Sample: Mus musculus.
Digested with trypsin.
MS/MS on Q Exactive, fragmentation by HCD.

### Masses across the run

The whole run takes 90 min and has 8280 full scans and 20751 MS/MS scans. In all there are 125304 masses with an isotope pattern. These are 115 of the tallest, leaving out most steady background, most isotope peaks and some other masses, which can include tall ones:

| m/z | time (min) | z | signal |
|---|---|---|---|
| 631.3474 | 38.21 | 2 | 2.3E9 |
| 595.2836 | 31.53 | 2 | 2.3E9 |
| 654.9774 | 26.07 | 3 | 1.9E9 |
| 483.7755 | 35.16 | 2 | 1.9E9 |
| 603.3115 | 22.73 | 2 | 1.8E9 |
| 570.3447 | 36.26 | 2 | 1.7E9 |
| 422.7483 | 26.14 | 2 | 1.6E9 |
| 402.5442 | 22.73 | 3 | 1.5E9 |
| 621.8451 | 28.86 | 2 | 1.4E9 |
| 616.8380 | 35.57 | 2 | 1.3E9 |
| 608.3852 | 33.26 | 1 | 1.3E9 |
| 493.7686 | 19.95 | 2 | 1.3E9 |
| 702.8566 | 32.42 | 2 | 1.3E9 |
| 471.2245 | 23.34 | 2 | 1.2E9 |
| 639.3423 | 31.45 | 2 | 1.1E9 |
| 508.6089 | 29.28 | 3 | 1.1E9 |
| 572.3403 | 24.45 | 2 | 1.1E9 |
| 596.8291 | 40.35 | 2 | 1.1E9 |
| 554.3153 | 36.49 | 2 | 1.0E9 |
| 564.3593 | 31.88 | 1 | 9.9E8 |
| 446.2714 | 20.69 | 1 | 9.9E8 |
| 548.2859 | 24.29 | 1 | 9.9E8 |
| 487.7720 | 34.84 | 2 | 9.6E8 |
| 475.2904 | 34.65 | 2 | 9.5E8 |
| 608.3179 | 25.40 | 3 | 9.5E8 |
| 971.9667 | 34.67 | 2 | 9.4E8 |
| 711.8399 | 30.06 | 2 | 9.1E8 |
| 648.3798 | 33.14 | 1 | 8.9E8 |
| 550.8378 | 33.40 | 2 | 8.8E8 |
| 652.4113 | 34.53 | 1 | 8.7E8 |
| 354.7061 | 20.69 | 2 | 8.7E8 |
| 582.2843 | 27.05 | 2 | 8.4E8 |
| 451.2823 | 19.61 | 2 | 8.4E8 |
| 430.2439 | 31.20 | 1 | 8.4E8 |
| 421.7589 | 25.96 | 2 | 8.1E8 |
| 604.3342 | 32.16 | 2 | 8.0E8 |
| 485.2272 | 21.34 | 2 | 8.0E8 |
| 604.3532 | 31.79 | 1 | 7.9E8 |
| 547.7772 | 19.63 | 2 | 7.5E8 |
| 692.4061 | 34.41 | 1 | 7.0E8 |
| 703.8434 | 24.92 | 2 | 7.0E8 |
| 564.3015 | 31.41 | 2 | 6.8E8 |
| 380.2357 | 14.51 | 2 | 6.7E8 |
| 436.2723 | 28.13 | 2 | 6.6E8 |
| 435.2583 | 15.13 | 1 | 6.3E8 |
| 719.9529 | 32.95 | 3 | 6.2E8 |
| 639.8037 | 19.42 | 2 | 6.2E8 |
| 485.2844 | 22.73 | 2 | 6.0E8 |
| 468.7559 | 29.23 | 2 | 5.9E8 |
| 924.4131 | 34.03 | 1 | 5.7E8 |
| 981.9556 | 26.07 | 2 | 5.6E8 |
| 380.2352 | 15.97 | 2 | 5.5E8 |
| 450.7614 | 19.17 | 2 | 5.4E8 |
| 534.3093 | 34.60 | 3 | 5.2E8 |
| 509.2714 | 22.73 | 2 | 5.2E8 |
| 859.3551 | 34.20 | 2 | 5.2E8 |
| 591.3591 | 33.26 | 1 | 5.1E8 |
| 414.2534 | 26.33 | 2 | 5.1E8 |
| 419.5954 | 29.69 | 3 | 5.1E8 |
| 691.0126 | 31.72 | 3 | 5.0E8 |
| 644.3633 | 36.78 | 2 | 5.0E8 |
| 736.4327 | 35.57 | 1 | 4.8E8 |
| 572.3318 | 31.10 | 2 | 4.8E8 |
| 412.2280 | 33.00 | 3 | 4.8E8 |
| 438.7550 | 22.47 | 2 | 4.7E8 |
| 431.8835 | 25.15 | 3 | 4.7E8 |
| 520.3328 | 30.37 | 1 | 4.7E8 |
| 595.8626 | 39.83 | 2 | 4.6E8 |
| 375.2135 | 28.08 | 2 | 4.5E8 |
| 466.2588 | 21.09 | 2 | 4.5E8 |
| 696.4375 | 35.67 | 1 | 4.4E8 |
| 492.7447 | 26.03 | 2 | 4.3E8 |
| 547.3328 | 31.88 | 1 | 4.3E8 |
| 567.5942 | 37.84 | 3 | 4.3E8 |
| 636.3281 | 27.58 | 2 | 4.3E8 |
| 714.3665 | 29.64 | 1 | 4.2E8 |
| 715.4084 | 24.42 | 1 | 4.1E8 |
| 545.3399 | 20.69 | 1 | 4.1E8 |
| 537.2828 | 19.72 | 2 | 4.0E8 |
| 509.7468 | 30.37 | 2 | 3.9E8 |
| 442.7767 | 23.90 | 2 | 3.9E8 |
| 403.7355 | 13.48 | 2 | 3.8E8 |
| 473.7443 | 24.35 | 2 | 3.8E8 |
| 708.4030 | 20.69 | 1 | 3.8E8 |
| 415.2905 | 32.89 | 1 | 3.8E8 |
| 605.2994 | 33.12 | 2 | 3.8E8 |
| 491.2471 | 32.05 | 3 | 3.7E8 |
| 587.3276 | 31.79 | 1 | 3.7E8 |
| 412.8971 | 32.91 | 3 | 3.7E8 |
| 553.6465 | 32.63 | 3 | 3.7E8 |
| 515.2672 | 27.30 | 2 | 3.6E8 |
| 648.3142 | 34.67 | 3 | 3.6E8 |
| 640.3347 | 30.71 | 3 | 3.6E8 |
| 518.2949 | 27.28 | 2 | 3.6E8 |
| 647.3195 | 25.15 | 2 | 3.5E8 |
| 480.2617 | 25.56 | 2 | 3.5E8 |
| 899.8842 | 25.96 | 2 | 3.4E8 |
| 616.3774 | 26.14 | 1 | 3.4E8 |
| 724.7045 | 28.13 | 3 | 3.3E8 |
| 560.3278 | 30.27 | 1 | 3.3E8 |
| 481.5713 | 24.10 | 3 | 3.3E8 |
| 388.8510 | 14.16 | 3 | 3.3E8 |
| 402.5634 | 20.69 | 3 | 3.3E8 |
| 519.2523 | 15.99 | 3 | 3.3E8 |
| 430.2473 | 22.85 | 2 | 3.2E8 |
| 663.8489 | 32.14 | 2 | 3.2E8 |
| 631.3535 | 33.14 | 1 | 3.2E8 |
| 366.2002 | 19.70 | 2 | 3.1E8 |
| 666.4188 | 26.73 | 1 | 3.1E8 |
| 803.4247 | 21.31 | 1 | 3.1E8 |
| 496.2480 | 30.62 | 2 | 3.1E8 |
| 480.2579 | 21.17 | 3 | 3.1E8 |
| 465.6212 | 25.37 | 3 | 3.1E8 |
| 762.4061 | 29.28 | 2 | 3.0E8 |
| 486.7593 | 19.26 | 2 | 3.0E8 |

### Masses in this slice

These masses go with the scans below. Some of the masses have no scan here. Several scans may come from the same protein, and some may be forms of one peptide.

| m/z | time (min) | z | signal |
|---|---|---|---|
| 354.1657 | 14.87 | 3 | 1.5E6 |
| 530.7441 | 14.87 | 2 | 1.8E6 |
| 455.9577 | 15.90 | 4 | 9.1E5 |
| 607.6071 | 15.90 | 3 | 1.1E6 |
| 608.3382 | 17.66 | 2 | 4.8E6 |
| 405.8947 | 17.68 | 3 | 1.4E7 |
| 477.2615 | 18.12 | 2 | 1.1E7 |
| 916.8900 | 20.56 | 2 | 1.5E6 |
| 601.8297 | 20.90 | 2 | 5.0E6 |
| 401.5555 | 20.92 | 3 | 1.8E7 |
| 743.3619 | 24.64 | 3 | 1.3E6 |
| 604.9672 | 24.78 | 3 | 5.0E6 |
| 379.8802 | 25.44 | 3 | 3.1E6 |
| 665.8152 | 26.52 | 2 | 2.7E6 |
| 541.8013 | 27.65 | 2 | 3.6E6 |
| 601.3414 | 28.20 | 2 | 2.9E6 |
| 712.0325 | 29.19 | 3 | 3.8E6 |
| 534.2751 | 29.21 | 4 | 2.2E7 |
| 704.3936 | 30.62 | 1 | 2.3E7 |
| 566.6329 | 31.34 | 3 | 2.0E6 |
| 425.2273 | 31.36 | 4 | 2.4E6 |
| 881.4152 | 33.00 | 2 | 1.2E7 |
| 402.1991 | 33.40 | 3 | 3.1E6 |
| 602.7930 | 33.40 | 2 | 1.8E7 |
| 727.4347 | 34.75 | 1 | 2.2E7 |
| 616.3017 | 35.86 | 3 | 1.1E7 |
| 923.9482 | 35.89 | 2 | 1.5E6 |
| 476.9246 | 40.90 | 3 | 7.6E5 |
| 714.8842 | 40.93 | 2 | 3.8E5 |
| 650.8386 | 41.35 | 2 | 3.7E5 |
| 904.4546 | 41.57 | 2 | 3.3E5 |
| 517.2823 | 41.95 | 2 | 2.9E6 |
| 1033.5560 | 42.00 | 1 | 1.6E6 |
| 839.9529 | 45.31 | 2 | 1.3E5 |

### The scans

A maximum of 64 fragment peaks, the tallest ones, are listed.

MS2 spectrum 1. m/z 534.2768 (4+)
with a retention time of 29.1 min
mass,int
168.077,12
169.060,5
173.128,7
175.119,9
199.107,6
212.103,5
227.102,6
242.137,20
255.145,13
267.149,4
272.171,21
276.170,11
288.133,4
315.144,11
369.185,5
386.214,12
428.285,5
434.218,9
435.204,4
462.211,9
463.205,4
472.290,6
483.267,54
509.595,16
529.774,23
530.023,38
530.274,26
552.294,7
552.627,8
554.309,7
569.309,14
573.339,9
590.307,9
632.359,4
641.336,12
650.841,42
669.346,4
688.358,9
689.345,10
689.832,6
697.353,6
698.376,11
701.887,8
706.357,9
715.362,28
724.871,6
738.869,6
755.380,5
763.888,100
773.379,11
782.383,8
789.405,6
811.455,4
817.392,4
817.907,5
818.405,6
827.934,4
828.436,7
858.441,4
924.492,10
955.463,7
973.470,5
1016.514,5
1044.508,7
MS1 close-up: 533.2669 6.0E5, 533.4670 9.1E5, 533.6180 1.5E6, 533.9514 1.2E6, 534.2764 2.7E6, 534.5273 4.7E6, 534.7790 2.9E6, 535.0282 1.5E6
Proposed sequence: QGFFKPEYGRPSVSAPNPR (confident)
Protein: Valine--tRNA ligase (Vars1, Q9Z1Q9)
Fragment ions: 168.077 is b2-H2O+ | 169.060 is b2-NH3+ | 175.119 is y1+ | 199.107 is internal PE-CO | 212.103 is internal PN | 227.102 is internal PE | 242.137 is y4++ | 255.145 is y2-NH3+ | 272.171 is y2+ | 276.170 is internal FK | 315.144 is b3-H2O+ | 369.185 is y3-NH3+ | 386.214 is y3+ | 462.211 is b4-H2O+ | 483.267 is y4+ | 509.595 is y14+++ | 529.774 is precursor-H2O++++ | 530.023 is precursor-NH3++++ | 530.274 is precursor-NH3++++ iso1 | 552.294 is y15+++ | 552.627 is y15+++ iso1 | 554.309 is y5+ | 569.309 is y11++ | 590.307 is b5-H2O+ | 641.336 is y6+ | 650.841 is y12++ | 669.346 is y18+++ | 706.357 is y13-H2O++ | 715.362 is y13++ | 738.869 is b13-NH3++ | 755.380 is y14-NH3++ | 763.888 is y14++ | 782.383 is b14-NH3++ | 817.392 is b7-NH3+ | 817.907 is b15-NH3++ | 818.405 is b15-NH3++ iso1 | 827.934 is y15++ | 828.436 is y15++ iso1 | 924.492 is y9+
Probable second peptide in the scan: GEKDIPGLTDTTVPR [z=3] - 472.290 is y4+ | 573.339 is y5+ | 688.358 is y6+ | 697.353 is b7+ | 789.405 is y7+

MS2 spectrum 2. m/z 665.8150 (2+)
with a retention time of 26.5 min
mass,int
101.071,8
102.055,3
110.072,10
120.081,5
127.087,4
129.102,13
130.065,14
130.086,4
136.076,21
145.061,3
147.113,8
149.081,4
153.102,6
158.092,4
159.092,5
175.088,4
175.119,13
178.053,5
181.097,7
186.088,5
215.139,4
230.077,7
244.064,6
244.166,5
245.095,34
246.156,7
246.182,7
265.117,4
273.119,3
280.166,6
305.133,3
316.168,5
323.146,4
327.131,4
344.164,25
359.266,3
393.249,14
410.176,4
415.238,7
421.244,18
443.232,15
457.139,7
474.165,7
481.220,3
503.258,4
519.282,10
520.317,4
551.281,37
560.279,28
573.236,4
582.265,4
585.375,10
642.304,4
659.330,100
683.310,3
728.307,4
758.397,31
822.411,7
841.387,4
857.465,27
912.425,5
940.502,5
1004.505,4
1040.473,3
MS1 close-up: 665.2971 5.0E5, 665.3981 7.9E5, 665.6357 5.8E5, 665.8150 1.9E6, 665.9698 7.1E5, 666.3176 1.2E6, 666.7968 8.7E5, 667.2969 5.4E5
Proposed sequence: DNPM(+15.99)VVPLC(+57.02)NR (confident)
Protein: Valine--tRNA ligase (Vars1, Q9Z1Q9)
Fragment ions: 158.092 is y1-NH3+ | 175.119 is y1+ | 230.077 is b2+ | 327.131 is b3+ | 344.164 is internal PM(+15.99)V | 443.232 is internal PM(+15.99)VV | 457.139 is b4-NH3+ | 474.165 is b4+ | 519.282 is y9-CH4SO++ | 551.281 is y9++ | 573.236 is b5+ | 642.304 is y5-NH3+ | 659.330 is y5+ | 758.397 is y6+ | 857.465 is y7+ | 940.502 is y8-CH4SO+ | 1004.505 is y8+

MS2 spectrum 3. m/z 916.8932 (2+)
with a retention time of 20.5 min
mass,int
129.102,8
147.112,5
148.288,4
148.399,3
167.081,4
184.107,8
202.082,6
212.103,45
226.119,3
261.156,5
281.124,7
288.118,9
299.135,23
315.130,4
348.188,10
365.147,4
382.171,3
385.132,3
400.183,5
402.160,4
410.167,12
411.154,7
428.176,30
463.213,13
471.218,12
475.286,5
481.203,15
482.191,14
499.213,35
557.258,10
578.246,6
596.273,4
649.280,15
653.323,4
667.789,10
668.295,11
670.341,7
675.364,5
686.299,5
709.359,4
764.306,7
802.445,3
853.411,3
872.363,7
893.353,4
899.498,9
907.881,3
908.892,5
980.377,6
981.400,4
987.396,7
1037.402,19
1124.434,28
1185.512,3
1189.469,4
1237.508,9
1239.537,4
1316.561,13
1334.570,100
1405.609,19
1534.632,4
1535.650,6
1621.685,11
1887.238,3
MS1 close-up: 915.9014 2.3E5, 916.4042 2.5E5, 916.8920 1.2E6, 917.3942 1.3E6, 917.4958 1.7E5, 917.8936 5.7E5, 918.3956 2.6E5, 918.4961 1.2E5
Proposed sequence: PNSEAPLSGSEDADDSNK (fairly confident)
Fragment ions: 129.102 is y1-H2O+ | 147.112 is y1+ | 184.107 is a2+ | 202.082 is internal NS | 212.103 is b2+ | 261.156 is y2+ | 281.124 is b3-H2O+ | 288.118 is internal SEA | 299.135 is b3+ | 348.188 is y3+ | 400.183 is a4+ | 402.160 is internal NSEA | 410.167 is b4-H2O+ | 411.154 is b4-NH3+ | 428.176 is b4+ | 463.213 is y4+ | 471.218 is a5+ | 481.203 is b5-H2O+ | 482.191 is b5-NH3+ | 499.213 is b5+ | 578.246 is y5+ | 596.273 is b6+ | 649.280 is y6+ | 667.789 is y13++ | 668.295 is y13++ iso1 | 709.359 is b7+ | 764.306 is y7+ | 853.411 is b9+ | 893.353 is y8+ | 907.881 is precursor-H2O++ | 980.377 is y9+ | 1037.402 is y10+ | 1124.434 is y11+ | 1237.508 is y12+ | 1316.561 is y13-H2O+ | 1334.570 is y13+ | 1405.609 is y14+ | 1534.632 is y15+ | 1621.685 is y16+

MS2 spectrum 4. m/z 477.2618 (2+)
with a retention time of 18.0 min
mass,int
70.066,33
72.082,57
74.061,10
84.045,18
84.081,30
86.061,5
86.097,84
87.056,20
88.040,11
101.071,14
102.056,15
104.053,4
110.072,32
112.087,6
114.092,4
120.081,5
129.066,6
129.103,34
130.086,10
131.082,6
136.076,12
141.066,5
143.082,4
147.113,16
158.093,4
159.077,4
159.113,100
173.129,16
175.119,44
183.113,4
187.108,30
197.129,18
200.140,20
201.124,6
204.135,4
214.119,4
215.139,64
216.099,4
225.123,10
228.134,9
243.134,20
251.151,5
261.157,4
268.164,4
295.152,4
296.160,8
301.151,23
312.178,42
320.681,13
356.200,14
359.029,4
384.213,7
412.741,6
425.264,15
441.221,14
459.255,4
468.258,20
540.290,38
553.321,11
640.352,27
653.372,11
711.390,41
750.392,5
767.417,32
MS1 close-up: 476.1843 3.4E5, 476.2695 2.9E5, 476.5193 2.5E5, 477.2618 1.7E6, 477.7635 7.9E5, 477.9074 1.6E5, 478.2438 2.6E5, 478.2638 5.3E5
Proposed sequence: SVNIVEHR (fairly confident)
Protein: Transcription elongation factor, mitochondrial (Tefm, Q5SSK3)
Fragment ions: 72.082 is imm(V) | 84.045 is imm(E-H2O) | 86.097 is imm(L/I) | 87.056 is imm(N) | 102.056 is imm(E) | 110.072 is imm(H) | 112.087 is imm(R-NH3) | 158.093 is y1-NH3+ | 159.113 is a2+ | 175.119 is y1+ | 187.108 is b2+ | 200.140 is internal NI-CO | 214.119 is internal VN | 228.134 is internal NI | 295.152 is y2-NH3+ | 301.151 is b3+ | 312.178 is y2+ | 384.213 is y6++ | 441.221 is y3+ | 468.258 is precursor-H2O++ | 540.290 is y4+ | 653.372 is y5+ | 750.392 is y6-NH3+ | 767.417 is y6+
Probable second peptide in the scan: ELASQIHR [z=2] - 243.134 is b2+ | 425.264 is y3+ | 553.321 is y4+ | 640.352 is y5+ | 711.390 is y6+

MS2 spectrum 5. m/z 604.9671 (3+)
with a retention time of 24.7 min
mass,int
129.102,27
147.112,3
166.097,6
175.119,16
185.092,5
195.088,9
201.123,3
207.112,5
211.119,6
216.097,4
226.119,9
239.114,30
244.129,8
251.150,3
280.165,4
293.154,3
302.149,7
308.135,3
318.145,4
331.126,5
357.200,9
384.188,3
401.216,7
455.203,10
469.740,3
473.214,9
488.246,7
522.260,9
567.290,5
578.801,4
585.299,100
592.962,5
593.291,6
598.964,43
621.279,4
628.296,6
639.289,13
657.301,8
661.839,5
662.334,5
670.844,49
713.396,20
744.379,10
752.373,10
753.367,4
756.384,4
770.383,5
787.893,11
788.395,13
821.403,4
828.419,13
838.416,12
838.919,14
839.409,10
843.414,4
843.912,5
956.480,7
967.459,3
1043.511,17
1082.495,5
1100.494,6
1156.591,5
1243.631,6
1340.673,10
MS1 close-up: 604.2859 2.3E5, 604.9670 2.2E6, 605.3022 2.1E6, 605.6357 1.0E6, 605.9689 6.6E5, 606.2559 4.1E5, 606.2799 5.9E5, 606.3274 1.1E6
Proposed sequence: HTSFPSLSQDKPSPER (confident)
Protein: Mitochondrial fission regulator 1 (Mtfr1, Q99MB2)
Fragment ions: 175.119 is y1+ | 185.092 is internal PS | 201.123 is internal SL | 211.119 is a2+ | 216.097 is internal SQ | 239.114 is b2+ | 244.129 is internal DK | 293.154 is y5++ | 308.135 is b3-H2O+ | 331.126 is internal SQD | 357.200 is y6++ | 384.188 is y3-NH3+ | 401.216 is y3+ | 455.203 is b4-H2O+ | 469.740 is y8-H2O++ | 473.214 is b4+ | 488.246 is y4+ | 522.260 is y9++ | 567.290 is y5-H2O+ | 578.801 is y10++ | 585.299 is y5+ | 598.964 is precursor-H2O+++ | 628.296 is internal PSLSQD | 639.289 is b6-H2O+ | 657.301 is b6+ | 661.839 is y12-H2O++ | 662.334 is y12-NH3++ | 670.844 is y12++ | 713.396 is y6+ | 744.379 is y13++ | 752.373 is b7-H2O+ | 770.383 is b7+ | 787.893 is y14++ | 788.395 is y14++ iso1 | 828.419 is y7+ | 838.416 is y15++ | 838.919 is y15++ iso1 | 839.409 is b8-H2O+ | 956.480 is y8+ | 967.459 is b9-H2O+ | 1043.511 is y9+ | 1082.495 is b10-H2O+ | 1100.494 is b10+ | 1156.591 is y10+ | 1243.631 is y11+ | 1340.673 is y12+

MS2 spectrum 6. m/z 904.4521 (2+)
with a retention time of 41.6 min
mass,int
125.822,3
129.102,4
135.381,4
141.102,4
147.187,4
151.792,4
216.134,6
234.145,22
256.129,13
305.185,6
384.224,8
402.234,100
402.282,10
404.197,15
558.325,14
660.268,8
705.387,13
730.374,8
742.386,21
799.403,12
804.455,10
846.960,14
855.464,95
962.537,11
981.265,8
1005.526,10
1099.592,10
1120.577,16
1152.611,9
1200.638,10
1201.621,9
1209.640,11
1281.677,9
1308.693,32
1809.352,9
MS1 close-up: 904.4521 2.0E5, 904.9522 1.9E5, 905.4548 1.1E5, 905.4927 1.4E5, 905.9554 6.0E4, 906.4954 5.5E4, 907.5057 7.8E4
Proposed sequence: unknown

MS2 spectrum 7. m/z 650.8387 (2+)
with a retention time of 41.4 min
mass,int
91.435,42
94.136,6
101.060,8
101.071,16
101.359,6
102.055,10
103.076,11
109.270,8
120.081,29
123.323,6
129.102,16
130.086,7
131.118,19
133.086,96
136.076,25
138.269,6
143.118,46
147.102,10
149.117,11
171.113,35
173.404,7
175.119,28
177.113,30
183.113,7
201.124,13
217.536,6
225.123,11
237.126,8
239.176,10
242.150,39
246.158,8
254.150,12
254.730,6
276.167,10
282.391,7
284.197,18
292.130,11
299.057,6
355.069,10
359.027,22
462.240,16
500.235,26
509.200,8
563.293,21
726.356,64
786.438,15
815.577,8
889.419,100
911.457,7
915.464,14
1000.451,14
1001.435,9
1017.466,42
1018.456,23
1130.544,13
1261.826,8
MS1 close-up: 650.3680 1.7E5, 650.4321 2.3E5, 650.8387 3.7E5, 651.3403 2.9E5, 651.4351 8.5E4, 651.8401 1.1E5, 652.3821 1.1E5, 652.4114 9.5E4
Proposed sequence: GLLQYYTWTR (confident)
Protein: TATA box-binding protein-associated factor RNA polymerase I subunit A (Taf1a, P97357)
Fragment ions: 101.071 is imm(Q) | 136.076 is imm(Y) | 143.118 is a2+ | 171.113 is b2+ | 175.119 is y1+ | 242.150 is internal LQ | 276.167 is y2+ | 284.197 is b3+ | 292.130 is internal QY | 462.240 is y3+ | 500.235 is y7-H2O++ | 563.293 is y4+ | 726.356 is y5+ | 889.419 is y6+ | 1000.451 is y7-NH3+

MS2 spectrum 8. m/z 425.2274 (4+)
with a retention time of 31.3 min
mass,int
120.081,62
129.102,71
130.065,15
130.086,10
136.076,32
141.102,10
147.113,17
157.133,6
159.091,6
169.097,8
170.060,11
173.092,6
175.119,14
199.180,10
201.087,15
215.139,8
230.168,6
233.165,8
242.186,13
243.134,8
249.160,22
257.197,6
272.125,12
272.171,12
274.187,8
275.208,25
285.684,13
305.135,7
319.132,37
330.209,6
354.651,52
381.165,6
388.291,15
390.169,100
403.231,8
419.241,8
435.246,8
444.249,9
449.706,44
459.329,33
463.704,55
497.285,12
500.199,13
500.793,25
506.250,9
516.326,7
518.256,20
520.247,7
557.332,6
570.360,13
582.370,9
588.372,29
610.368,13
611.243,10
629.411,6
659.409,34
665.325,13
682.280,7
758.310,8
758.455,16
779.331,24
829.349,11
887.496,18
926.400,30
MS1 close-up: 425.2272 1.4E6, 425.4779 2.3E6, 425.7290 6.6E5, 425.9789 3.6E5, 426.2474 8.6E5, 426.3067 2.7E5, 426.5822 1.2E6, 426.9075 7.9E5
Proposed sequence: PADTDHAAFIAEALKK (confident)
Protein: Mitochondrial fission regulator 1 (Mtfr1, Q99MB2)
Fragment ions: 120.081 is imm(F) | 129.102 is y1-H2O+ | 130.086 is y1-NH3+ | 141.102 is a2+ | 147.113 is y1+ | 169.097 is b2+ | 173.092 is internal AE-CO | 201.087 is internal AE | 230.168 is y4++ | 242.186 is internal LK | 257.197 is y2-H2O+ | 272.125 is internal AEA | 275.208 is y2+ | 285.684 is y5-H2O++ | 319.132 is b6++ | 330.209 is y6++ | 354.651 is b7++ | 381.165 is b8-H2O++ | 388.291 is y3+ | 390.169 is b8++ | 403.231 is internal AAFI | 459.329 is y4+ | 463.704 is b9++ | 500.199 is b5+ | 520.247 is b10++ | 570.360 is y5-H2O+ | 588.372 is y5+ | 659.409 is y6+ | 779.331 is b8+ | 926.400 is b9+

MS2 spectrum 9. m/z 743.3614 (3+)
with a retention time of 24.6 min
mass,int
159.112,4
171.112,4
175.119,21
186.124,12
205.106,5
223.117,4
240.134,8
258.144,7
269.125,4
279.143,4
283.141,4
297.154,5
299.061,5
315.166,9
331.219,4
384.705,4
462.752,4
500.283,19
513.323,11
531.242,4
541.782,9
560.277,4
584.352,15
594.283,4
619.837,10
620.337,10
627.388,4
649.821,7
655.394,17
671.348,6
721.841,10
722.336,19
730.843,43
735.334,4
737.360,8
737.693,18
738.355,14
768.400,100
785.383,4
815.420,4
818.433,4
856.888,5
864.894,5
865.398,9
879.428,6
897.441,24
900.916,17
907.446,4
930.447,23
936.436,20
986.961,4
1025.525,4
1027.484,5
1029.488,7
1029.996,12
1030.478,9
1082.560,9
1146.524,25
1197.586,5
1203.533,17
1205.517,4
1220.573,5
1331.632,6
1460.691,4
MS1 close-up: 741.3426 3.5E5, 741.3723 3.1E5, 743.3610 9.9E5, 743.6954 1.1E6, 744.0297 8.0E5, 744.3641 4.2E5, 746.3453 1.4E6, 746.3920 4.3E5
Proposed sequence: RVASVAAC(+57.02)DTDGKEPGNPLDR (confident)
Protein: Transcription elongation factor, mitochondrial (Tefm, Q5SSK3)
Fragment ions: 171.112 is internal VA | 175.119 is y1+ | 186.124 is internal GK | 240.134 is internal KE-H2O | 258.144 is internal KE | 269.125 is internal PGN | 297.154 is internal GKE-H2O | 315.166 is internal GKE | 384.705 is y7++ | 500.283 is y4+ | 541.782 is y10++ | 584.352 is b6+ | 649.821 is y12++ | 655.394 is b7+ | 671.348 is y6+ | 721.841 is b14-H2O++ | 722.336 is b14-NH3++ | 730.843 is b14++ | 737.360 is precursor-H2O+++ | 737.693 is precursor-NH3+++ | 768.400 is y7+ | 815.420 is b8+ | 864.894 is b17++ | 865.398 is b17++ iso1 | 879.428 is y8-H2O+ | 897.441 is y8+ | 930.447 is b9+ | 986.961 is y19++ | 1025.525 is y9+ | 1027.484 is b20++ | 1082.560 is y10+ | 1146.524 is b11+ | 1197.586 is y11+ | 1203.533 is b12+ | 1331.632 is b13+ | 1460.691 is b14+

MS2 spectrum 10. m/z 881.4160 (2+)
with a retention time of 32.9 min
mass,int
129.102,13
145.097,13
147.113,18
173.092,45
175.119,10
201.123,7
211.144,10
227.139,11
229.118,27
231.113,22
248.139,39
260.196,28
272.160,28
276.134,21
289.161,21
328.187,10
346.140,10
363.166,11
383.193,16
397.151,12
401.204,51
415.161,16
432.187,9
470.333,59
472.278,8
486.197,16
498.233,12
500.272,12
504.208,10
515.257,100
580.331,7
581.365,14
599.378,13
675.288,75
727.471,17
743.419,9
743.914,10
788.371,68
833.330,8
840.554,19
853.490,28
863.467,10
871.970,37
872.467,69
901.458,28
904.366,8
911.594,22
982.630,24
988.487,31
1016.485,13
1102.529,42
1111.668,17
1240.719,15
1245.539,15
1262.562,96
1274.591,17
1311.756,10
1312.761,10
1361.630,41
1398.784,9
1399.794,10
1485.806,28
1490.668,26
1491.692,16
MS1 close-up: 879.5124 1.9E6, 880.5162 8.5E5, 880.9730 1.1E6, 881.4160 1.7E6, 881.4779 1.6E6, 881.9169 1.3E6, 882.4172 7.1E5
Proposed sequence: TAVEVC(+57.02)NSILC(+57.02)PENR (confident)
Protein: Transcription elongation factor, mitochondrial (Tefm, Q5SSK3)
Fragment ions: 145.097 is a2+ | 173.092 is b2+ | 175.119 is y1+ | 201.123 is internal SI | 229.118 is internal VE | 272.160 is b3+ | 289.161 is y2+ | 328.187 is internal VEV | 383.193 is b4-H2O+ | 401.204 is b4+ | 472.278 is a5+ | 498.233 is y4-NH3+ | 500.272 is b5+ | 515.257 is y4+ | 675.288 is y5+ | 788.371 is y6+ | 901.458 is y7+ | 988.487 is y8+ | 1102.529 is y9+ | 1245.539 is y10-NH3+ | 1262.562 is y10+ | 1361.630 is y11+ | 1490.668 is y12+
Probable second peptide in the scan: QFSSAEEAALKEPIIK [z=2] - 147.113 is y1+ | 260.196 is y2+ | 276.134 is b2+ | 363.166 is b3+ | 470.333 is y4+ | 599.378 is y5+ | 727.471 is y6+ | 840.554 is y7+ | 911.594 is y8+ | 982.630 is y9+ | 1111.668 is y10+ | 1240.719 is y11+ | 1311.756 is y12+ | 1398.784 is y13+ | 1485.806 is y14+

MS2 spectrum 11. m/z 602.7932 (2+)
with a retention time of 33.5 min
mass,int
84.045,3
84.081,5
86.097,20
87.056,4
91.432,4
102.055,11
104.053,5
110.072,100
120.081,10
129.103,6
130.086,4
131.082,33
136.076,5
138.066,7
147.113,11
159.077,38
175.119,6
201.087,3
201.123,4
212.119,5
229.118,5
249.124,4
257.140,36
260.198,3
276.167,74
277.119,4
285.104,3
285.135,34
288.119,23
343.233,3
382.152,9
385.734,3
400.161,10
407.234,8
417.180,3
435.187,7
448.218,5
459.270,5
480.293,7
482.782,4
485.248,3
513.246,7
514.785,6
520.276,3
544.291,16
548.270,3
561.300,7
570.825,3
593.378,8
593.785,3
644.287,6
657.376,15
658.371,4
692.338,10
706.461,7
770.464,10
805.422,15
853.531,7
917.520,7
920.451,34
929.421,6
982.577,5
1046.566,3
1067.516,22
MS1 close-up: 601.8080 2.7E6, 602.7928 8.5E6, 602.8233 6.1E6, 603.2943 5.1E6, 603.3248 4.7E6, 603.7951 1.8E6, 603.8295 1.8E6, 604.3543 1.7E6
Proposed sequence: HFDLMIGDTR (confident)
Protein: Transcription elongation factor, mitochondrial (Tefm, Q5SSK3)
Fragment ions: 86.097 is imm(L/I) | 104.053 is imm(M) | 110.072 is imm(H) | 120.081 is imm(F) | 175.119 is y1+ | 201.123 is internal DL-CO | 229.118 is internal DL | 257.140 is a2+ | 276.167 is y2+ | 285.135 is b2+ | 382.152 is b3-H2O+ | 400.161 is b3+ | 417.180 is internal MIGD | 448.218 is y4+ | 485.248 is a4+ | 513.246 is b4+ | 561.300 is y5+ | 593.785 is precursor-H2O++ | 644.287 is b5+ | 692.338 is y6+ | 805.422 is y7+ | 920.451 is y8+ | 929.421 is b8+ | 1067.516 is y9+

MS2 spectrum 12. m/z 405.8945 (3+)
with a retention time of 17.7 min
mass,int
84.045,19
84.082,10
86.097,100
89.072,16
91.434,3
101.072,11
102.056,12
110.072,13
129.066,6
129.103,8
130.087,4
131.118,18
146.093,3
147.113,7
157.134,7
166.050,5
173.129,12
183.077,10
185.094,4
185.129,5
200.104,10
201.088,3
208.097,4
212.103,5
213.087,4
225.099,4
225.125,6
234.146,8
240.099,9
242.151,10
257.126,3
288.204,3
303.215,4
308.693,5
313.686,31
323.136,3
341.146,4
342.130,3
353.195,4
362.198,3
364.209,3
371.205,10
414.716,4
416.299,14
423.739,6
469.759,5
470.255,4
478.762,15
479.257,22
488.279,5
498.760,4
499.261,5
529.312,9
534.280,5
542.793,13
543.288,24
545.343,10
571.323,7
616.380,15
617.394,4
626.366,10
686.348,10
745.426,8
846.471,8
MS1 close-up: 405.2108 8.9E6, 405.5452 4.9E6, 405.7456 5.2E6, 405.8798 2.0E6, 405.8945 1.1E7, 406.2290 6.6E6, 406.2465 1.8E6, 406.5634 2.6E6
Proposed sequence: LQQTEAELRK (confident)
Protein: Valine--tRNA ligase (Vars1, Q9Z1Q9)
Fragment ions: 84.045 is imm(E-H2O) | 84.082 is imm(K-NH3) | 86.097 is imm(L/I) | 101.072 is imm(Q) | 102.056 is imm(E) | 129.103 is y1-H2O+ | 130.087 is y1-NH3+ | 147.113 is y1+ | 183.077 is internal EA-H2O | 201.088 is internal EA | 225.125 is b2-NH3+ | 242.151 is b2+ | 257.126 is internal QQ | 303.215 is y2+ | 308.693 is y5++ | 364.209 is y6-H2O++ | 416.299 is y3+ | 423.739 is y7++ | 478.762 is y8-H2O++ | 479.257 is y8-NH3++ | 542.793 is y9-H2O++ | 543.288 is y9-NH3++ | 545.343 is y4+ | 616.380 is y5+ | 745.426 is y6+ | 846.471 is y7+

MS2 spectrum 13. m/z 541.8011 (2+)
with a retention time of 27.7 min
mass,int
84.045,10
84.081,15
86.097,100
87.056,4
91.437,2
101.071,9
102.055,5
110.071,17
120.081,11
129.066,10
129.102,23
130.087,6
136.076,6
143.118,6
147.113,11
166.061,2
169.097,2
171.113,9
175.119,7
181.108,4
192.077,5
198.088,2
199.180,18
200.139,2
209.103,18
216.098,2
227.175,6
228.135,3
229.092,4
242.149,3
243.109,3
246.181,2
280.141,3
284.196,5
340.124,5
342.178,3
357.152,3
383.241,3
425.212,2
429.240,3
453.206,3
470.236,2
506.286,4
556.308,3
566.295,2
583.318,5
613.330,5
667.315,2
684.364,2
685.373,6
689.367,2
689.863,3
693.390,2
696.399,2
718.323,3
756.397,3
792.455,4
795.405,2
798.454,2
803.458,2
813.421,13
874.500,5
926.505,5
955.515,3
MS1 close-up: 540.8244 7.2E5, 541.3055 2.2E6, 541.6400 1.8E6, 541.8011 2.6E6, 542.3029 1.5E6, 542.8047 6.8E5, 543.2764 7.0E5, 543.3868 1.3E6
Proposed sequence: unidentified

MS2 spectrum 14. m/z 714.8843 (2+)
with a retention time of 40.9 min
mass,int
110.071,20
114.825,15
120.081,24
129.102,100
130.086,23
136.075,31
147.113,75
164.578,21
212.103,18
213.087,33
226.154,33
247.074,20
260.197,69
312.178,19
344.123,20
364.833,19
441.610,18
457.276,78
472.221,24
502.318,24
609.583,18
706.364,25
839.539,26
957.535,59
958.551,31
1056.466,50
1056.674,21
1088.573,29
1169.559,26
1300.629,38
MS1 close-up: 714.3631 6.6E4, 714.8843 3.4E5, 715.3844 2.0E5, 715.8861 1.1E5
Proposed sequence: KPDMPNMLEILK (confident)
Protein: Mitochondrial fission regulator 1 (Mtfr1, Q99MB2)
Fragment ions: 129.102 is y1-H2O+ | 130.086 is y1-NH3+ | 147.113 is y1+ | 212.103 is internal PN | 213.087 is internal PD | 226.154 is b2+ | 247.074 is internal DM | 260.197 is y2+ | 344.123 is internal PDM | 472.221 is b4+ | 502.318 is y4+ | 706.364 is precursor-NH3++ | 957.535 is y8+ | 1056.466 is b9+ | 1088.573 is y9+ | 1169.559 is b10+ | 1300.629 is y11+

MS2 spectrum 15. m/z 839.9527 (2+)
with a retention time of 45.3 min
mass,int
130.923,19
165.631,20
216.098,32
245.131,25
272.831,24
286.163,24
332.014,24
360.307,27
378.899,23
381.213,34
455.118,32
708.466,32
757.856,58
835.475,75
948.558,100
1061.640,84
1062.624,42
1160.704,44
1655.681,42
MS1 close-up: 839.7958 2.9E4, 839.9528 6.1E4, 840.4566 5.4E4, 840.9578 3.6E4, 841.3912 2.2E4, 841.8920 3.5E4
Proposed sequence: SSSQEVLINLVQAYK (fairly confident)
Protein: TATA box-binding protein-associated factor RNA polymerase I subunit A (Taf1a, P97357)
Fragment ions: 216.098 is internal SQ | 381.213 is y3+ | 835.475 is y7+ | 948.558 is y8+ | 1061.640 is y9+ | 1160.704 is y10+

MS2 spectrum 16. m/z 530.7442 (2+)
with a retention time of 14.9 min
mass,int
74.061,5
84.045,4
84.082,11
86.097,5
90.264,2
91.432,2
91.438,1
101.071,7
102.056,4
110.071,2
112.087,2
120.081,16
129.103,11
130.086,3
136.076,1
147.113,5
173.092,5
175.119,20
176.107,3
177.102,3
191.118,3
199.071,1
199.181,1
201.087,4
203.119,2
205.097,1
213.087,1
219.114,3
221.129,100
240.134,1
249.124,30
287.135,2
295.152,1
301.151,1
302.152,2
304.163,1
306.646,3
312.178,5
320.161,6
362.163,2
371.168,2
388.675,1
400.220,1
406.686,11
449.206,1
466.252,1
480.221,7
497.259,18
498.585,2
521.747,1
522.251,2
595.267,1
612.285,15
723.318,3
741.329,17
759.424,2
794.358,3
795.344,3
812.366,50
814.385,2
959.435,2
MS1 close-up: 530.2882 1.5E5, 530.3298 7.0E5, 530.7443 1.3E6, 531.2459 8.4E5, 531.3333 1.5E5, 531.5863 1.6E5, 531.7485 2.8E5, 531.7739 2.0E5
Proposed sequence: TFAEDGQHR (confident)
Protein: Transcription elongation factor, mitochondrial (Tefm, Q5SSK3)
Fragment ions: 74.061 is a1+ | 84.045 is imm(E-H2O) | 101.071 is imm(Q) | 102.056 is imm(E) | 110.071 is imm(H) | 112.087 is imm(R-NH3) | 120.081 is imm(F) | 173.092 is internal AE-CO | 175.119 is y1+ | 191.118 is internal FA-CO | 201.087 is internal AE | 219.114 is internal FA | 221.129 is a2+ | 249.124 is b2+ | 295.152 is y2-NH3+ | 302.152 is b3-H2O+ | 306.646 is y5++ | 312.178 is y2+ | 320.161 is b3+ | 362.163 is y6-H2O++ | 371.168 is y6++ | 406.686 is y7++ | 449.206 is b4+ | 480.221 is y8++ | 497.259 is y4+ | 612.285 is y5+ | 723.318 is y6-H2O+ | 741.329 is y6+ | 794.358 is y7-H2O+ | 795.344 is y7-NH3+ | 812.366 is y7+ | 959.435 is y8+

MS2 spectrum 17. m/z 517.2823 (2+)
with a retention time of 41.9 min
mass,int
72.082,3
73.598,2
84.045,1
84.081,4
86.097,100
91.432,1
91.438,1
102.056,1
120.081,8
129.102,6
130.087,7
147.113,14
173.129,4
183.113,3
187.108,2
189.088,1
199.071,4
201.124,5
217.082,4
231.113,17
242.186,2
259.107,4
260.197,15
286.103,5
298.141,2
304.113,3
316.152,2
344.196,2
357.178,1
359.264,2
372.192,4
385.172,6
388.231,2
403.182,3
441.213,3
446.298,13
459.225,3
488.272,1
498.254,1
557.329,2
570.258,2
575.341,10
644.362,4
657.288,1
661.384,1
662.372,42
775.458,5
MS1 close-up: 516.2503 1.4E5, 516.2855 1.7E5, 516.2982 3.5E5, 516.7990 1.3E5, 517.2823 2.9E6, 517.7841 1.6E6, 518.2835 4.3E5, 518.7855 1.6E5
Proposed sequence: (-17.03)-QFLSESVLK (confident)
Protein: Transcription elongation factor, mitochondrial (Tefm, Q5SSK3)
Fragment ions: 72.082 is imm(V) | 84.045 is a1+ | 84.081 is imm(K-NH3) | 86.097 is imm(L/I) | 102.056 is imm(E) | 120.081 is imm(F) | 129.102 is y1-H2O+ | 130.087 is y1-NH3+ | 147.113 is y1+ | 173.129 is internal LS-CO | 183.113 is internal LS-H2O | 187.108 is internal SV | 189.088 is internal SE-CO | 199.071 is internal SE-H2O | 201.124 is internal LS | 217.082 is internal SE | 231.113 is a2+ | 242.186 is y2-H2O+ | 259.107 is b2+ | 260.197 is y2+ | 286.103 is internal SES-H2O | 298.141 is internal ESV-H2O | 304.113 is internal SES | 316.152 is internal ESV | 344.196 is a3+ | 359.264 is y3+ | 372.192 is b3+ | 388.231 is y7++ | 403.182 is internal SESV | 441.213 is b4-H2O+ | 446.298 is y4+ | 459.225 is b4+ | 557.329 is y5-H2O+ | 570.258 is b5-H2O+ | 575.341 is y5+ | 644.362 is y6-H2O+ | 657.288 is b6-H2O+ | 662.372 is y6+ | 775.458 is y7+

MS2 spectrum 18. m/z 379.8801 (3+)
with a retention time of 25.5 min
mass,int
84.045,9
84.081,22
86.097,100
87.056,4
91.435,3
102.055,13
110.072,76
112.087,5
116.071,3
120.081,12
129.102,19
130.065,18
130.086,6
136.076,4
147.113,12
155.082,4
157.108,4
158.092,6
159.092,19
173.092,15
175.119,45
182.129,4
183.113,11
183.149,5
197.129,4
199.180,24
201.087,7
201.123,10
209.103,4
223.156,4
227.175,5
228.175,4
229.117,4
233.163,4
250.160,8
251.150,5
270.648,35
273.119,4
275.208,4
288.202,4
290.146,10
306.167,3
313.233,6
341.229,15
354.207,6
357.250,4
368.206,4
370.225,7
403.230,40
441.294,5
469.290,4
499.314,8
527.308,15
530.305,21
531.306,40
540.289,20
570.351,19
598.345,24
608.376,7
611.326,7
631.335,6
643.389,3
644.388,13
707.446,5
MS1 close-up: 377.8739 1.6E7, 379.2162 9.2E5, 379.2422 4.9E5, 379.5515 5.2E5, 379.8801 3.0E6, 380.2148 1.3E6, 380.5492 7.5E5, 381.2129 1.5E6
Proposed sequence: RIAWAHLDR (confident)
Protein: Transcription elongation factor, mitochondrial (Tefm, Q5SSK3)
Fragment ions: 86.097 is imm(L/I) | 110.072 is imm(H) | 112.087 is imm(R-NH3) | 157.108 is y1-H2O+ | 158.092 is y1-NH3+ | 159.092 is imm(W) | 175.119 is y1+ | 201.123 is internal LD-CO | 209.103 is internal AH | 223.156 is internal HL-CO | 229.117 is internal LD | 251.150 is internal HL | 270.648 is y4++ | 273.119 is y2-NH3+ | 290.146 is y2+ | 306.167 is y5++ | 313.233 is a3+ | 341.229 is b3+ | 368.206 is b6++ | 403.230 is y3+ | 499.314 is a4+ | 527.308 is b4+ | 540.289 is y4+ | 570.351 is a5+ | 598.345 is b5+ | 611.326 is y5+

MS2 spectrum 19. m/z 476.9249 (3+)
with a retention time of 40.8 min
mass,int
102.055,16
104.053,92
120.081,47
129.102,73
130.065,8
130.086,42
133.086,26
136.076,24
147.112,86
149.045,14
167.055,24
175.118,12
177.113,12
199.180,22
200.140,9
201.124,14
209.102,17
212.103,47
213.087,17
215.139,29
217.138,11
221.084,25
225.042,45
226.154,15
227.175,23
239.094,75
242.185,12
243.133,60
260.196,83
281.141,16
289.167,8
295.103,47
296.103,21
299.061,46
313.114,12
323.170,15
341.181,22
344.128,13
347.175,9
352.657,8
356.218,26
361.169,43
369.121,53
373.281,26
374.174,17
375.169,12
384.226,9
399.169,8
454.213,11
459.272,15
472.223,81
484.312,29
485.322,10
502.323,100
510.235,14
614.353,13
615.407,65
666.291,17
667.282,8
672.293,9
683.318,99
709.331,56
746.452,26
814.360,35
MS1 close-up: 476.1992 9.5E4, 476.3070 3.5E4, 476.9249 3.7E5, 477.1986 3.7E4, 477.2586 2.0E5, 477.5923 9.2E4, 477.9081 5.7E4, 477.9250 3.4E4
Same neutral mass as scan 14, in a different charge state and at about the same time. Recurring here: scan 14's b2+, b4+, y1+, y2+ and y4+.
Proposed sequence: KPDMPNMLEILK (confident)
Protein: Mitochondrial fission regulator 1 (Mtfr1, Q99MB2)
Fragment ions: 102.055 is imm(E) | 104.053 is imm(M) | 129.102 is y1-H2O+ | 130.086 is y1-NH3+ | 147.112 is y1+ | 199.180 is internal IL-CO | 212.103 is internal PN | 213.087 is internal PD | 215.139 is internal LE-CO | 226.154 is b2+ | 227.175 is internal IL | 242.185 is y2-H2O+ | 243.133 is internal LE | 260.196 is y2+ | 323.170 is b3-H2O+ | 341.181 is b3+ | 344.128 is internal PDM | 356.218 is internal LEI | 373.281 is y3+ | 374.174 is internal MLE | 399.169 is b7-NH3++ | 454.213 is b4-H2O+ | 472.223 is b4+ | 484.312 is y4-H2O+ | 502.323 is y4+ | 615.407 is y5+ | 666.291 is b6-NH3+ | 683.318 is b6+ | 746.452 is y6+ | 814.360 is b7+

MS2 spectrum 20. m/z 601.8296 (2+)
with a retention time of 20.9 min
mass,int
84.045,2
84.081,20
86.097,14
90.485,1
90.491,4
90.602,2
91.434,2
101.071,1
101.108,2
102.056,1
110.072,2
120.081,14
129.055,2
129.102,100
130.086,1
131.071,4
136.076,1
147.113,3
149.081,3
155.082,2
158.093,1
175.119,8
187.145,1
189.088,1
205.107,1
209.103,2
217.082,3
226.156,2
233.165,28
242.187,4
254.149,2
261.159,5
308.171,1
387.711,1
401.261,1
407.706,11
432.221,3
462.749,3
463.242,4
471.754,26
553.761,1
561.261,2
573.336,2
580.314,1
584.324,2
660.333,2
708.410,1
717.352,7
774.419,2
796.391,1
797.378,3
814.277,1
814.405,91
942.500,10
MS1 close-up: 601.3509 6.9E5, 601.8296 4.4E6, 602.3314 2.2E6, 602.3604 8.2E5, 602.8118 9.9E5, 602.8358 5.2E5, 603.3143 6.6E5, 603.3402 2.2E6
Proposed sequence: FIKPGVEQER (confident)
Protein: Transcription elongation factor, mitochondrial (Tefm, Q5SSK3)
Fragment ions: 84.045 is imm(E-H2O) | 84.081 is imm(K-NH3) | 86.097 is imm(L/I) | 101.071 is imm(Q) | 101.108 is imm(K) | 102.056 is imm(E) | 120.081 is imm(F) | 155.082 is internal PG | 158.093 is y1-NH3+ | 175.119 is y1+ | 226.156 is internal KP | 233.165 is a2+ | 242.187 is internal IK | 254.149 is internal PGV | 261.159 is b2+ | 407.706 is y7++ | 432.221 is y3+ | 462.749 is y8-H2O++ | 463.242 is y8-NH3++ | 471.754 is y8++ | 561.261 is y4+ | 660.333 is y5+ | 717.352 is y6+ | 796.391 is y7-H2O+ | 797.378 is y7-NH3+ | 814.405 is y7+ | 942.500 is y8+

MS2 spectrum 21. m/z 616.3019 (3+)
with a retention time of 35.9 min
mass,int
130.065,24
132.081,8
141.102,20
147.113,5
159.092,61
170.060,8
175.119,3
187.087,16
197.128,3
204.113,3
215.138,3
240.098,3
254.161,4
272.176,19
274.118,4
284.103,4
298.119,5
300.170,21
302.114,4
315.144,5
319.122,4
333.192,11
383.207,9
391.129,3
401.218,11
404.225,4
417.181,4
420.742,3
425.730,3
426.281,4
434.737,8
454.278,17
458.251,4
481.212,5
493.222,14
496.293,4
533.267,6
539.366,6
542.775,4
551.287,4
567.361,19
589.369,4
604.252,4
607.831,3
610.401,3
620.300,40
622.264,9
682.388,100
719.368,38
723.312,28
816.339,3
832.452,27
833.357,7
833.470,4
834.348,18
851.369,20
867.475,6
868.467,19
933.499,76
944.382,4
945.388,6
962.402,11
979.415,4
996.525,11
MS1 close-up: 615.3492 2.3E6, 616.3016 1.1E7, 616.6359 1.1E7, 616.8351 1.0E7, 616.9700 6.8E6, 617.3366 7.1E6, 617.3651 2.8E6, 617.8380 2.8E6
Proposed sequence: RPTVLDWQQTEC(+57.02)WK (confident)
Protein: Transcription elongation factor, mitochondrial (Tefm, Q5SSK3)
Fragment ions: 147.113 is y1+ | 159.092 is imm(W) | 254.161 is b2+ | 274.118 is internal DW-CO | 302.114 is internal DW | 315.144 is internal WQ | 333.192 is y2+ | 391.129 is internal TEC(+57.02) | 417.181 is y6-H2O++ | 425.730 is b7-H2O++ | 426.281 is a4+ | 434.737 is b7++ | 454.278 is b4+ | 481.212 is y7-H2O++ | 493.222 is y3+ | 539.366 is a5+ | 567.361 is b5+ | 604.252 is y4-H2O+ | 622.264 is y4+ | 682.388 is b6+ | 723.312 is y5+ | 833.357 is y6-H2O+ | 834.348 is y6-NH3+ | 851.369 is y6+ | 868.467 is b7+ | 962.402 is y7-NH3+ | 996.525 is b8+
Probable second peptide in the scan: LWTLVSEQTR [z=2] - 175.119 is y1+ | 300.170 is b2+ | 401.218 is b3+ | 404.225 is y3+ | 533.267 is y4+ | 620.300 is y5+ | 719.368 is y6+ | 832.452 is y7+ | 933.499 is y8+

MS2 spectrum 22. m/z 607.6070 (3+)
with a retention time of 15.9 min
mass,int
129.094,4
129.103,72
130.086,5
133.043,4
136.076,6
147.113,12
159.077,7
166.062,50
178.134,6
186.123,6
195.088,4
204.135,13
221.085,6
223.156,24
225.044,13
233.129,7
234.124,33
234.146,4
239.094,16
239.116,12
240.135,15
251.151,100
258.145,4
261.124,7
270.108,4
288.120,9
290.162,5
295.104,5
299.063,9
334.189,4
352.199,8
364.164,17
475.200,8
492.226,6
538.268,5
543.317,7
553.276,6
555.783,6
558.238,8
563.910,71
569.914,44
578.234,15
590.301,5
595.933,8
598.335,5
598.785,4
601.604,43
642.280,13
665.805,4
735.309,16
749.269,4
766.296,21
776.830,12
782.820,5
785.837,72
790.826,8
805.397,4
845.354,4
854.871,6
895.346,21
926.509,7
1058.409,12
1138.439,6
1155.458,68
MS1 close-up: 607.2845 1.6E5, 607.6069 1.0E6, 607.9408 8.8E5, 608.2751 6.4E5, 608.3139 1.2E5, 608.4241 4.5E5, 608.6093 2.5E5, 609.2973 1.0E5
Proposed sequence: IHTGEKPYEC(+57.02)NQC(+57.02)GK (fairly confident)
Fragment ions: 129.103 is y1-H2O+ | 130.086 is y1-NH3+ | 133.043 is imm(C(cam)) | 136.076 is imm(Y) | 147.113 is y1+ | 159.077 is internal TG | 186.123 is y2-H2O+ | 204.135 is y2+ | 223.156 is a2+ | 233.129 is internal PY-CO | 239.116 is internal HT | 240.135 is internal EK-H2O | 251.151 is b2+ | 258.145 is internal EK | 261.124 is internal PY | 270.108 is internal TGE-H2O | 288.120 is internal TGE | 334.189 is b3-H2O+ | 352.199 is b3+ | 364.164 is y3+ | 475.200 is y4-NH3+ | 492.226 is y4+ | 538.268 is b5+ | 569.914 is y14+++ | 578.234 is y9++ | 601.604 is precursor-H2O+++ | 642.280 is y10++ | 735.309 is y12++ | 749.269 is y6-NH3+ | 766.296 is y6+ | 776.830 is y13-H2O++ | 785.837 is y13++ | 845.354 is y14-H2O++ | 895.346 is y7+ | 1058.409 is y8+ | 1138.439 is y9-NH3+ | 1155.458 is y9+

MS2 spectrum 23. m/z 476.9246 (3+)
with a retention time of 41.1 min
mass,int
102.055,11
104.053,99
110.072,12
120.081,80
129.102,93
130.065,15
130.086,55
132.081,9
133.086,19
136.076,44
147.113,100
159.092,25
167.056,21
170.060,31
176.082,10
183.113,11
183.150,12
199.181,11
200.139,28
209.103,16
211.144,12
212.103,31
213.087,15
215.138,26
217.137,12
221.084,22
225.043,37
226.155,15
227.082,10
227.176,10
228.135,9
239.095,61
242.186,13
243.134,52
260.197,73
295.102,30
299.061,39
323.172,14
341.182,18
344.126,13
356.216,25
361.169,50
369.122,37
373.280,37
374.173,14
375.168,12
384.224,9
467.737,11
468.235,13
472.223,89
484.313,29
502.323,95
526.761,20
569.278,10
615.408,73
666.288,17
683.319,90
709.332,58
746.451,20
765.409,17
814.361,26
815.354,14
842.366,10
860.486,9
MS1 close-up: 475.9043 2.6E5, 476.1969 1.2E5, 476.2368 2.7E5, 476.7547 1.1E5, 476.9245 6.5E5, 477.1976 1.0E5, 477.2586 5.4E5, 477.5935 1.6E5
Same precursor as scan 19 and at about the same time. Shared peaks include that scan's b6+, b7+, y1+, y2+, y3+, y4+, y5+ and y6+.
Proposed sequence: KPDMPNMLEILK (confident)
Protein: Mitochondrial fission regulator 1 (Mtfr1, Q99MB2)
Fragment ions: 102.055 is imm(E) | 104.053 is imm(M) | 129.102 is y1-H2O+ | 130.086 is y1-NH3+ | 147.113 is y1+ | 199.181 is internal IL-CO | 212.103 is internal PN | 213.087 is internal PD | 215.138 is internal LE-CO | 226.155 is b2+ | 227.176 is internal IL | 242.186 is y2-H2O+ | 243.134 is internal LE | 260.197 is y2+ | 323.172 is b3-H2O+ | 341.182 is b3+ | 344.126 is internal PDM | 356.216 is internal LEI | 373.280 is y3+ | 374.173 is internal MLE | 472.223 is b4+ | 484.313 is y4-H2O+ | 502.323 is y4+ | 569.278 is b5+ | 615.408 is y5+ | 666.288 is b6-NH3+ | 683.319 is b6+ | 746.451 is y6+ | 814.361 is b7+ | 860.486 is y7+

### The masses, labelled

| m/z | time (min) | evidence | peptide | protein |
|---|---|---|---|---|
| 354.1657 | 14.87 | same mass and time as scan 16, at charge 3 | TFAEDGQHR | Tefm |
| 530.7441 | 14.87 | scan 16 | TFAEDGQHR | Tefm |
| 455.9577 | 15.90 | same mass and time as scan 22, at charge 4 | IHTGEKPYEC(+57.02)NQC(+57.02)GK | - |
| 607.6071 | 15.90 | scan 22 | IHTGEKPYEC(+57.02)NQC(+57.02)GK | - |
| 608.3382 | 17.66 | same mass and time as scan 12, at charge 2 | LQQTEAELRK | Vars1 |
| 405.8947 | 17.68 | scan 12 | LQQTEAELRK | Vars1 |
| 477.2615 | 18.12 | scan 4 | SVNIVEHR | Tefm |
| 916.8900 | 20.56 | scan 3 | PNSEAPLSGSEDADDSNK | - |
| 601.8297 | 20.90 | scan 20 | FIKPGVEQER | Tefm |
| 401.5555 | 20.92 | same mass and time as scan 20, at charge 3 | FIKPGVEQER | Tefm |
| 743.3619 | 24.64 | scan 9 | RVASVAAC(+57.02)DTDGKEPGNPLDR | Tefm |
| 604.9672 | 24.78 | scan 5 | HTSFPSLSQDKPSPER | Mtfr1 |
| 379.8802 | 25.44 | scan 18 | RIAWAHLDR | Tefm |
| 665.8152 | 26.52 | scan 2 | DNPM(+15.99)VVPLC(+57.02)NR | Vars1 |
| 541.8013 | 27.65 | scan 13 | not assigned | - |
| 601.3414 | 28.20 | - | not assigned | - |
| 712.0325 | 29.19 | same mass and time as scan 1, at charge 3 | QGFFKPEYGRPSVSAPNPR | Vars1 |
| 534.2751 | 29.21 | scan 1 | QGFFKPEYGRPSVSAPNPR | Vars1 |
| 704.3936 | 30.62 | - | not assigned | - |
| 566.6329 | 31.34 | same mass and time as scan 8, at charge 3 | PADTDHAAFIAEALKK | Mtfr1 |
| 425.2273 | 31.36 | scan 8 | PADTDHAAFIAEALKK | Mtfr1 |
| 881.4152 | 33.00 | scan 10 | TAVEVC(+57.02)NSILC(+57.02)PENR | Tefm |
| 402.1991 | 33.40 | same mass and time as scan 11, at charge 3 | HFDLMIGDTR | Tefm |
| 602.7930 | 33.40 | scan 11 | HFDLMIGDTR | Tefm |
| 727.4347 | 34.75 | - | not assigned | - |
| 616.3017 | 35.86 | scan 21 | RPTVLDWQQTEC(+57.02)WK | Tefm |
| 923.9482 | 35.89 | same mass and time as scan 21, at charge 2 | RPTVLDWQQTEC(+57.02)WK | Tefm |
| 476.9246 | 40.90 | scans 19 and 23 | KPDMPNMLEILK | Mtfr1 |
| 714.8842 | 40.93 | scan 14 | KPDMPNMLEILK | Mtfr1 |
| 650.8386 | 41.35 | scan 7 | GLLQYYTWTR | Taf1a |
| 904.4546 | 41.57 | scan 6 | not assigned | - |
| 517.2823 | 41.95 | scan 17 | (-17.03)-QFLSESVLK | Tefm |
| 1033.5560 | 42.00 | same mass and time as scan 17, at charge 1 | (-17.03)-QFLSESVLK | Tefm |
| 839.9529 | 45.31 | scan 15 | SSSQEVLINLVQAYK | Taf1a |

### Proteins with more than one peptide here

- Scans 1, 2 and 12: 3 peptides of Valine--tRNA ligase (Vars1, Q9Z1Q9). These scans cover residues 315-333, 654-664 and 1242-1251 of its 1263 residues.
- Scans 4, 9, 10, 11, 16, 17, 18, 20 and 21: 9 peptides of Transcription elongation factor, mitochondrial (Tefm, Q5SSK3). These scans cover residues 46-66, 99-106, 128-142, 156-165, 181-203, 266-274, 286-295 and 304-312 of its 364 residues.
- Scans 5, 8, 14, 19 and 23: 3 peptides of Mitochondrial fission regulator 1 (Mtfr1, Q99MB2). These scans cover residues 117-132, 230-241 and 262-277 of its 328 residues.
- Scans 7 and 15: 2 peptides of TATA box-binding protein-associated factor RNA polymerase I subunit A (Taf1a, P97357). These scans cover residues 170-194 of its 453 residues.